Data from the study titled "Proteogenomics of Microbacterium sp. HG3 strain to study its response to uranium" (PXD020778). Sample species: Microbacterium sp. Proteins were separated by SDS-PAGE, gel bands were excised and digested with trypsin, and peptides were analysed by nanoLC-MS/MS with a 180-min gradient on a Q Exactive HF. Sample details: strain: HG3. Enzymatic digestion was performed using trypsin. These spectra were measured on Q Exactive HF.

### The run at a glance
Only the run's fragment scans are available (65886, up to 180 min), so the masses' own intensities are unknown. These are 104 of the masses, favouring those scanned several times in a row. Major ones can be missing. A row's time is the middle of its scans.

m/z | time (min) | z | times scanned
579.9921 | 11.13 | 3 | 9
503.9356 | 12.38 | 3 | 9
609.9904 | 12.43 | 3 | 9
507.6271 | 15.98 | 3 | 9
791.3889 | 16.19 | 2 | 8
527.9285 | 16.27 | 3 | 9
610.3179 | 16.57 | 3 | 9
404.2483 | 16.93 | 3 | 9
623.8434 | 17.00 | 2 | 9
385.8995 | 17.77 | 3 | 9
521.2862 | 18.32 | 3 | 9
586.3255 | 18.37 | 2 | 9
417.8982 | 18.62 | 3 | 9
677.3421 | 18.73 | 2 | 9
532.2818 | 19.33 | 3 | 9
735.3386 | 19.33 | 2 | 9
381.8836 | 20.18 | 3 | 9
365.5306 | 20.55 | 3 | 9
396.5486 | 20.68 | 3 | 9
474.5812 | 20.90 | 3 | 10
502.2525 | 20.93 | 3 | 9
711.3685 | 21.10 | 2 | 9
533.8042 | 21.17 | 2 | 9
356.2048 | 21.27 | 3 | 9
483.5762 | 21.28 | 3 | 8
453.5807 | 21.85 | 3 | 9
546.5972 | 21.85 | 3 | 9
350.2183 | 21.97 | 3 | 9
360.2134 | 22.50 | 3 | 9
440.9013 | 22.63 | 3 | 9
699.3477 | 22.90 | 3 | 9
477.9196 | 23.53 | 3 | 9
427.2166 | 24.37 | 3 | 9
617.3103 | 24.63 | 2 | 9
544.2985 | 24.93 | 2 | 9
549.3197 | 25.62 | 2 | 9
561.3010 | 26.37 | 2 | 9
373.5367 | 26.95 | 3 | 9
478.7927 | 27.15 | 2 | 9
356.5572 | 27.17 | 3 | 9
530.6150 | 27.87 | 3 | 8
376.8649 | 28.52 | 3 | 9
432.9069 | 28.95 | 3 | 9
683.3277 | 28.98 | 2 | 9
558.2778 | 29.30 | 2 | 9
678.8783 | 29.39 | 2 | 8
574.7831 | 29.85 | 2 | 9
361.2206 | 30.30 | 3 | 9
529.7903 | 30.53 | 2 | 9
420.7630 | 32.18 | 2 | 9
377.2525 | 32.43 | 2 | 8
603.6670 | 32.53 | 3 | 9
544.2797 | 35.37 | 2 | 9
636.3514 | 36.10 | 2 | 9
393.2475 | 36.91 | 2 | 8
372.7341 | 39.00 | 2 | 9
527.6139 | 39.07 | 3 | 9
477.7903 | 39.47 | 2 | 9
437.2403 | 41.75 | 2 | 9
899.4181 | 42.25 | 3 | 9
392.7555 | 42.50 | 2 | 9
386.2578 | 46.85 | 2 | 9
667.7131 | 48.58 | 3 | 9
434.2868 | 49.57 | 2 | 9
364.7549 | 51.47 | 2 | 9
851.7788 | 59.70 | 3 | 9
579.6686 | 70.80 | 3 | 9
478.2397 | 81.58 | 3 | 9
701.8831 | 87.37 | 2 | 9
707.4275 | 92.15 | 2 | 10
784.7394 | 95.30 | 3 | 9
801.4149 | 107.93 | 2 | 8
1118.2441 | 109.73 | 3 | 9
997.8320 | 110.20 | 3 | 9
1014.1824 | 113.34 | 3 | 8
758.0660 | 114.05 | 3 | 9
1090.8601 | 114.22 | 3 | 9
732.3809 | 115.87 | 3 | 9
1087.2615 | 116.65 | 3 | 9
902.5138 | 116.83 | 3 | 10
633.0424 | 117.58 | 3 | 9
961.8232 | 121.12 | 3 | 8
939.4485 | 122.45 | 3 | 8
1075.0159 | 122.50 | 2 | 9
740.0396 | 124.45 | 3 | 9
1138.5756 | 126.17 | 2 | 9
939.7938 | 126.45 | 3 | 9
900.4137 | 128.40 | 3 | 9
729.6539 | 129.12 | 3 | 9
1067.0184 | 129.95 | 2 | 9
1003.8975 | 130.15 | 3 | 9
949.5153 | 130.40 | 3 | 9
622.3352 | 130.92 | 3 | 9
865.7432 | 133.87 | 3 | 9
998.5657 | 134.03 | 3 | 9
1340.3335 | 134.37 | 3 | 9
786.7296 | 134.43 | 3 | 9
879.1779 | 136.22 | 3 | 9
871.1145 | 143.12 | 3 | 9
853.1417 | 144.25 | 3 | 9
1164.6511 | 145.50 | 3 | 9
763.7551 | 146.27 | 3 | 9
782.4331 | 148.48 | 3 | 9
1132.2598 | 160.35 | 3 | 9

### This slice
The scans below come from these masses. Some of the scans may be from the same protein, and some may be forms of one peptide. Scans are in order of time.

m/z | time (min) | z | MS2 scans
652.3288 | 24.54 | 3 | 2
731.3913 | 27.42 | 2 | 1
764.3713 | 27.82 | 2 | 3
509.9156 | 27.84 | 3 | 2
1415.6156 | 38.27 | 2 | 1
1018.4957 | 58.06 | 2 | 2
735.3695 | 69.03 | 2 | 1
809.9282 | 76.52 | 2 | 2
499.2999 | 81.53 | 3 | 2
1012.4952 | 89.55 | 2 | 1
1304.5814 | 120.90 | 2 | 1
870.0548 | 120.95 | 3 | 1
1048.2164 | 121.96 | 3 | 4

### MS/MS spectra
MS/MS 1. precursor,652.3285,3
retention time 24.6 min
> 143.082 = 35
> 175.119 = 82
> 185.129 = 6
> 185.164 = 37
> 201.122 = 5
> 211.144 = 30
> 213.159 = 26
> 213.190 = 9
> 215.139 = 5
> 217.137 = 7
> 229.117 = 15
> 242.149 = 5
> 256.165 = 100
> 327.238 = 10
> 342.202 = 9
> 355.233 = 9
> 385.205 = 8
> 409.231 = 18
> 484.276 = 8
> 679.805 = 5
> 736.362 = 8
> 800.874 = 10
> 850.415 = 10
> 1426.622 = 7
Interpreted peaks: 175.119 = y1, 409.231 = y3, 679.805 = y12²⁺, 736.362 = y13²⁺, 800.874 = y14²⁺, 850.415 = y15²⁺, 143.082 = b2, 256.165 = b3, 355.233 = b4, 484.276 = b5, 327.238 = a4, 185.129 = internal-AL, 185.164 = internal-LV-CO, 201.122 = internal-VE-CO, 213.159 = internal-LV, 229.117 = internal-VE, 242.149 = internal-IQ, 342.202 = internal-LVE
Candidate: AALVEIQSDEYGGGRPHR (0.90)

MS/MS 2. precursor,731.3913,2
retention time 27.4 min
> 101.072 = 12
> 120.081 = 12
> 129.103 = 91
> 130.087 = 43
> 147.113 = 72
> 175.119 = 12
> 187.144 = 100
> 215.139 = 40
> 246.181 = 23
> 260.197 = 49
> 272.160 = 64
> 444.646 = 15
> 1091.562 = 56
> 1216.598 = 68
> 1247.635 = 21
Interpreted peaks: 147.113 = y1, 260.197 = y2, 1091.562 = y10, 215.139 = b2, 272.160 = b3, 129.103 = y1-H2O, 130.087 = y1-NH3, 187.144 = a2
Candidate: TLGVSKDVSDAELK (0.90)

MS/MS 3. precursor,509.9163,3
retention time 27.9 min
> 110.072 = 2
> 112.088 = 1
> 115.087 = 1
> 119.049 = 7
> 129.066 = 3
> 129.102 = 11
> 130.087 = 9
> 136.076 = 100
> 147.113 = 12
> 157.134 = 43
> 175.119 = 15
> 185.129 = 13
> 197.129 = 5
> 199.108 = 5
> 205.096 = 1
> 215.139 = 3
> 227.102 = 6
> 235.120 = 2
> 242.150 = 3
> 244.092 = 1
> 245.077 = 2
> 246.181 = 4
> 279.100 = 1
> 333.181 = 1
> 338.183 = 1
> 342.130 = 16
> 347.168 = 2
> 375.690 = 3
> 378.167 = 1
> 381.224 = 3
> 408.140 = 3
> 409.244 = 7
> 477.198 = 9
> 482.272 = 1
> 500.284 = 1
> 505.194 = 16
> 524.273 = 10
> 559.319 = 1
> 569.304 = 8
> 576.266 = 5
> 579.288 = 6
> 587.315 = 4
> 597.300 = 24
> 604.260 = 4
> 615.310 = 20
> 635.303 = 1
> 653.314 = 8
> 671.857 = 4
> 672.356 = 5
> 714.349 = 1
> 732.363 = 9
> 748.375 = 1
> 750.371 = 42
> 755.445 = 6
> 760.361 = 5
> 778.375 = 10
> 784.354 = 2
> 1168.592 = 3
Interpreted peaks: 147.113 = y1, 246.181 = y2, 409.244 = y3, 524.273 = y4, 653.314 = y5, 750.371 = y6, 375.690 = y6²⁺, 615.310 = b5, 778.375 = b6, 129.102 = y1-H2O, 130.087 = y1-NH3, 635.303 = y5-H2O, 732.363 = y6-H2O, 381.224 = b3-H2O, 597.300 = b5-H2O, 760.361 = b6-H2O, 215.139 = a2, 587.315 = a5, 199.108 = internal-PE-CO, 227.102 = internal-PE, 245.077 = internal-ED, 279.100 = internal-DY, 342.130 = internal-PED, 378.167 = internal-DYV, 408.140 = internal-EDY, 477.198 = internal-ESYP, 505.194 = internal-YPED, 604.260 = internal-PEDYV, 112.088 = imm(R-NH3), 136.076 = imm(Y)
Candidate: EIRESYPEDYVK (0.99)
Probably mixed in: ALGADTSRPVLVGDR/3 at m/z 509.61, with 175.119 = y1, 185.129 = b2, 242.150 = b3, 347.168 = y3, 559.319 = y5, 755.445 = y7

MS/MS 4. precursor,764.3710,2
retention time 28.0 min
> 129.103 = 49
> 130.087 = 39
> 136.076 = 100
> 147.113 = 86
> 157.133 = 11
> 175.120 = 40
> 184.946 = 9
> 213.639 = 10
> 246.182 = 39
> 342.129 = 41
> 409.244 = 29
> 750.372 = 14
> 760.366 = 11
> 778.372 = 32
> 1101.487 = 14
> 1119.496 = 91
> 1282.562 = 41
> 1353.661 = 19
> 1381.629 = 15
The same neutral mass as scan 3, at another charge and at about the same time. The peaks in common include that scan's b6, y1, y2, y3 and y6.
Interpreted peaks: 147.113 = y1, 246.182 = y2, 409.244 = y3, 750.372 = y6, 778.372 = b6, 1119.496 = b9, 1282.562 = b10, 1381.629 = b11, 129.103 = y1-H2O, 130.087 = y1-NH3, 760.366 = b6-H2O, 1101.487 = b9-H2O, 342.129 = internal-PED, 136.076 = imm(Y)
Candidate: EIRESYPEDYVK (0.90)

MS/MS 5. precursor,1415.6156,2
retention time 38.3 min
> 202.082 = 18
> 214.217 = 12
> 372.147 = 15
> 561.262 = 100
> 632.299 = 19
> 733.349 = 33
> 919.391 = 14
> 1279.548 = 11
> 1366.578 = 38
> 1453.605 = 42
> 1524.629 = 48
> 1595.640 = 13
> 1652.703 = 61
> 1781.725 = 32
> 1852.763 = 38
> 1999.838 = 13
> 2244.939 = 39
Interpreted peaks: 561.262 = y5, 632.299 = y6, 733.349 = y7, 1279.548 = y13, 1366.578 = y14, 1453.605 = y15, 1524.629 = y16, 1652.703 = y18, 1781.725 = y19, 1852.763 = y20, 1999.838 = y21, 2244.939 = y24, 202.082 = b2, 372.147 = b4-H2O
Candidate: NSSTPVGSTFAEGAASSSSGEGETAPSSDR (0.90)

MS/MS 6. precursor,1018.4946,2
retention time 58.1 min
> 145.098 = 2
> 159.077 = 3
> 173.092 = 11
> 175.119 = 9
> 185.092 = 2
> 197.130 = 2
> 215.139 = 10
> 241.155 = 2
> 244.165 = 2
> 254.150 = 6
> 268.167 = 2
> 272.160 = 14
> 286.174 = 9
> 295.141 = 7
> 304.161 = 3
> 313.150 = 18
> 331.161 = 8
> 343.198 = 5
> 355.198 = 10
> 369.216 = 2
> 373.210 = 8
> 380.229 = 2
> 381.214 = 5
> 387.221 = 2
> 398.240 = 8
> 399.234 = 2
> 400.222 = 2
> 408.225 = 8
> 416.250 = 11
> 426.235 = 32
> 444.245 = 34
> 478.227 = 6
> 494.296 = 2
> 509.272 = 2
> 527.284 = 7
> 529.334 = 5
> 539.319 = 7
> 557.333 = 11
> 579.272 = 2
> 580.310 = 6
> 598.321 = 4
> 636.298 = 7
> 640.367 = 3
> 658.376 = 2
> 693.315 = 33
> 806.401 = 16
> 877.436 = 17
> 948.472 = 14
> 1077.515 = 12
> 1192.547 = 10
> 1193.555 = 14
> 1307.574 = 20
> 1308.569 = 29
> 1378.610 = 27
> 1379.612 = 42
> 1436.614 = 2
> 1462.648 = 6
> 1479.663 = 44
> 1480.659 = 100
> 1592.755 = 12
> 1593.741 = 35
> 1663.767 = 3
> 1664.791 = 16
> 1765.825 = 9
Interpreted peaks: 175.119 = y1, 304.161 = y2, 478.227 = y4, 579.272 = y5, 636.298 = y6, 693.315 = y7, 806.401 = y8, 877.436 = y9, 948.472 = y10, 1077.515 = y11, 1192.547 = y12, 1307.574 = y13, 1378.610 = y14, 1479.663 = y15, 1592.755 = y16, 1663.767 = y17, 159.077 = b2, 272.160 = b3, 373.210 = b4, 444.245 = b5, 557.333 = b6, 658.376 = b7, 254.150 = b3-H2O, 355.198 = b4-H2O, 426.235 = b5-H2O, 539.319 = b6-H2O, 640.367 = b7-H2O, 244.165 = a3, 416.250 = a5, 529.334 = a6, 145.098 = internal-TA-CO, 173.092 = internal-TA, 197.130 = internal-IT-H2O, 215.139 = internal-IT, 268.167 = internal-ITA-H2O, 286.174 = internal-ITA, 343.198 = internal-GITA, 387.221 = internal-TAIT, 1193.555 = y12 M+1, 1308.569 = y13 M+1, 1379.612 = y14 M+1
Candidate: TGITAITADDEAALGGTSSER (0.99)

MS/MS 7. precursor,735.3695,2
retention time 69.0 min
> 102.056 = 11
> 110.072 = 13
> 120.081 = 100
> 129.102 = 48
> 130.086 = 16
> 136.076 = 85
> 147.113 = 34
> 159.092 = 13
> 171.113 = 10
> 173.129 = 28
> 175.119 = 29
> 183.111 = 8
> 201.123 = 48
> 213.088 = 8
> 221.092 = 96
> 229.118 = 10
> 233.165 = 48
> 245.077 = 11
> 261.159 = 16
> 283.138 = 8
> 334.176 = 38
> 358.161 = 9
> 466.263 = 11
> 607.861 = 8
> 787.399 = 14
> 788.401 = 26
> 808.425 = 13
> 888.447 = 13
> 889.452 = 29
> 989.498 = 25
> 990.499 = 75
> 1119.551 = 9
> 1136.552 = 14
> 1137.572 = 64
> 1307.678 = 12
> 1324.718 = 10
Interpreted peaks: 147.113 = y1, 466.263 = y4, 787.399 = y7, 888.447 = y8, 989.498 = y9, 1136.552 = y10, 221.092 = b2, 334.176 = b3, 129.102 = y1-H2O, 130.086 = y1-NH3, 171.113 = internal-GL, 233.165 = internal-LF-CO, 261.159 = internal-LF, 120.081 = imm(F), 136.076 = imm(Y)
Candidate: YGLFTTGTYGYVK (0.99)

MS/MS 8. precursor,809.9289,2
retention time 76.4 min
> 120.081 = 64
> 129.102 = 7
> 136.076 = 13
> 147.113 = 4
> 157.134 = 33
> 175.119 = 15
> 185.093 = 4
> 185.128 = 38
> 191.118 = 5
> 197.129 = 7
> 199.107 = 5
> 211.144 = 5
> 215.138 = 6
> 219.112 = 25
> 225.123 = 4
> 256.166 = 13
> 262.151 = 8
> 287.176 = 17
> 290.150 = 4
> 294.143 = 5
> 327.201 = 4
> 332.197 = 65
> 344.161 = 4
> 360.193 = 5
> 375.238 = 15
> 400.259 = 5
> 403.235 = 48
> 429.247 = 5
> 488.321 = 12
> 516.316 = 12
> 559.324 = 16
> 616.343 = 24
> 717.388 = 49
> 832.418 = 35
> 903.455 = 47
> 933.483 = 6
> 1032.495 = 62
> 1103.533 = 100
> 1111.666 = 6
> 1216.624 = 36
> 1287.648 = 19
Interpreted peaks: 175.119 = y1, 262.151 = y2, 375.238 = y3, 559.324 = y5, 616.343 = y6, 717.388 = y7, 832.418 = y8, 903.455 = y9, 1032.495 = y10, 1103.533 = y11, 1216.624 = y12, 1287.648 = y13, 185.128 = b2, 332.197 = b3, 403.235 = b4, 516.316 = b5, 157.134 = a2, 488.321 = a5, 185.093 = internal-PS, 191.118 = internal-FA-CO, 219.112 = internal-FA, 256.166 = internal-ALA, 120.081 = imm(F)
Candidate: ALFALAEADTGPSLSR (0.99)

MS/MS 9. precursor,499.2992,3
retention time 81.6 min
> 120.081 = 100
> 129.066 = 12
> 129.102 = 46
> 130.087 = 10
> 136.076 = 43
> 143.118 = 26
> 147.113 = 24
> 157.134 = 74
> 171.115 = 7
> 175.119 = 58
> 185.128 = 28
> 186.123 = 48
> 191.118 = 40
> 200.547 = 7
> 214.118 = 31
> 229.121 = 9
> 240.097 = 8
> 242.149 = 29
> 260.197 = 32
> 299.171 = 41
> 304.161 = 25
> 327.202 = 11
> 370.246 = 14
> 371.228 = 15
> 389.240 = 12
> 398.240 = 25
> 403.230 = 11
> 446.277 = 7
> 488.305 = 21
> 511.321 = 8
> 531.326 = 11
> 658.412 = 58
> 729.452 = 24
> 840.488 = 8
Interpreted peaks: 147.113 = y1, 260.197 = y2, 389.240 = y3, 488.305 = y4, 658.412 = y6, 729.452 = y7, 185.128 = b2, 299.171 = b3, 398.240 = b4, 511.321 = b5, 129.102 = y1-H2O, 130.087 = y1-NH3, 371.228 = y3-H2O, 840.488 = y8-NH3, 157.134 = a2, 370.246 = a4, 129.066 = internal-AG, 143.118 = internal-GL-CO, 171.115 = internal-GL, 186.123 = internal-NV-CO, 214.118 = internal-NV, 242.149 = internal-LQ, 327.202 = internal-LNV
Candidate: ALNVLQQAGLVELK (0.99)

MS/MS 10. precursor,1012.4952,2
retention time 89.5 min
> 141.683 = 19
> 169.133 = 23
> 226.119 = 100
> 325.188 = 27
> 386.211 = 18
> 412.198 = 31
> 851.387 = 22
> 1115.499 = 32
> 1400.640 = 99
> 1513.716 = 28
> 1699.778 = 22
Interpreted peaks: 851.387 = y7, 1115.499 = y9, 1400.640 = y12, 1513.716 = y13, 1699.778 = y14, 325.188 = b3, 169.133 = a2, 226.119 = internal-PQ, 412.198 = internal-PQW
Candidate: VPQWLGDIYTGNEFEQK (0.90)

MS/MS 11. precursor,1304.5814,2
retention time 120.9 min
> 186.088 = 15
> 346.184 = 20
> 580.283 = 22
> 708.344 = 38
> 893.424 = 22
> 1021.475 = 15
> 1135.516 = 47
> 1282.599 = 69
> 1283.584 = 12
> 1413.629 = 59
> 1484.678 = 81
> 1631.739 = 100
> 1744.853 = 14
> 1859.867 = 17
Interpreted peaks: 346.184 = y4, 580.283 = y6, 708.344 = y8, 893.424 = y10, 1021.475 = y11, 1135.516 = y12, 1282.599 = y13, 1413.629 = y14, 1484.678 = y15, 1631.739 = y16, 1744.853 = y17, 1859.867 = y18, 186.088 = b2
Candidate: GQTADFEDIFAMFNQGQGASFGGGR (0.99)

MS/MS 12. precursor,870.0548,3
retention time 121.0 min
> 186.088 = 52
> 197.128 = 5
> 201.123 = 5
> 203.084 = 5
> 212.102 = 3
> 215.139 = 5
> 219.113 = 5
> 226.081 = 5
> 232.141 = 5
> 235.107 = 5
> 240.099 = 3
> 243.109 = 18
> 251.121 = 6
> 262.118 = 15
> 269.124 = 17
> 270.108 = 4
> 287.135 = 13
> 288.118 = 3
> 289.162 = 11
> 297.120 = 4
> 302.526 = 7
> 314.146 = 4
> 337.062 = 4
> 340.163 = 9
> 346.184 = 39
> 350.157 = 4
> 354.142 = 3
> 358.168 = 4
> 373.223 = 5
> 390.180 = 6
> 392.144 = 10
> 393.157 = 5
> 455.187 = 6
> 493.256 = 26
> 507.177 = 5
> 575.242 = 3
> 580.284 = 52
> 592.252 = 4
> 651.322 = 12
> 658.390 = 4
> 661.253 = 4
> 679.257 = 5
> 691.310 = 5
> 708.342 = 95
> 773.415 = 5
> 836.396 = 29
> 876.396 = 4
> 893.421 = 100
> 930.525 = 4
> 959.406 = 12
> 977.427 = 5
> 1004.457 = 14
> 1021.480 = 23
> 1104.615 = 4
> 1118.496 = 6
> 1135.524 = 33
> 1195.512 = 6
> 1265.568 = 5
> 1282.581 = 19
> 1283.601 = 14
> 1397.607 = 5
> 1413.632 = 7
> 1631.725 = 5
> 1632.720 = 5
The same neutral mass as scan 11, at another charge and at about the same time. Recurring here: scan 11's y6, y8, y10, y11, y12, y13, y14 and y16.
Interpreted peaks: 232.141 = y2, 289.162 = y3, 346.184 = y4, 493.256 = y5, 580.284 = y6, 651.322 = y7, 708.342 = y8, 836.396 = y9, 893.421 = y10, 1021.480 = y11, 1135.524 = y12, 1282.581 = y13, 1413.632 = y14, 1631.725 = y16, 186.088 = b2, 287.135 = b3, 358.168 = b4, 977.427 = b9, 1195.512 = b11, 691.310 = y8-NH3, 876.396 = y10-NH3, 1004.457 = y11-NH3, 1118.496 = y12-NH3, 1265.568 = y13-NH3, 269.124 = b3-H2O, 270.108 = b3-NH3, 340.163 = b4-H2O, 455.187 = b5-H2O, 959.406 = b9-H2O, 203.084 = internal-AM, 219.113 = internal-FA, 235.107 = internal-SF, 243.109 = internal-NQ, 262.118 = internal-FN, 288.118 = internal-TAD, 314.146 = internal-QGQ, 390.180 = internal-FNQ, 392.144 = internal-DFE, 393.157 = internal-MFN, 1632.720 = y16 M+1
Candidate: GQTADFEDIFAMFNQGQGASFGGGR (0.99)

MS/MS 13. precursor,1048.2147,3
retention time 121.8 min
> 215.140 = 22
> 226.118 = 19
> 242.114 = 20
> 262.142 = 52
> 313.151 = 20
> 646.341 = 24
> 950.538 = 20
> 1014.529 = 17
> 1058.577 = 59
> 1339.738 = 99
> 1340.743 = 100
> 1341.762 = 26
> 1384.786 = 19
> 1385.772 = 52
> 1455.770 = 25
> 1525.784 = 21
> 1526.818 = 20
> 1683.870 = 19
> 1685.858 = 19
Interpreted peaks: nothing assigned
Candidate: not identified

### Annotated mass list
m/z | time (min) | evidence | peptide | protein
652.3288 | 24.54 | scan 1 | AALVEIQSDEYGGGRPHR | Iron-containing redox enzyme family protein (A0AAJ5VA46)
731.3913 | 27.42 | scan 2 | TLGVSKDVSDAELK | -
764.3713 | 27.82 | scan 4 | EIRESYPEDYVK | -
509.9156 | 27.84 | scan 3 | EIRESYPEDYVK | -
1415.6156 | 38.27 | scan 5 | NSSTPVGSTFAEGAASSSSGEGETAPSSDR | -
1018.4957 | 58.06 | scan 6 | TGITAITADDEAALGGTSSER | -
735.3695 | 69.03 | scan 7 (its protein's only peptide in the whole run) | YGLFTTGTYGYVK | Alpha/beta fold hydrolase (A0AAJ5VE62) (rests on one peptide)
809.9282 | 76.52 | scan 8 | ALFALAEADTGPSLSR | Iron-containing redox enzyme family protein (A0AAJ5VA46)
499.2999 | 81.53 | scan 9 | ALNVLQQAGLVELK | MetQ/NlpA family ABC transporter substrate-binding protein (A0ACD4B9F6)
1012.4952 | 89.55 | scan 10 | VPQWLGDIYTGNEFEQK | -
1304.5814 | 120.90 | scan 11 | GQTADFEDIFAMFNQGQGASFGGGR | -
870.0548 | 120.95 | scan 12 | GQTADFEDIFAMFNQGQGASFGGGR | -
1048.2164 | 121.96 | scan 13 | not assigned | -

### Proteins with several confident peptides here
- Scans 1 and 8: 2 peptides of Iron-containing redox enzyme family protein (PWF71_14400, A0AAJ5VA46, Microbacterium maritypicum). These scans cover residues 120-135 and 177-194 of its 347 residues.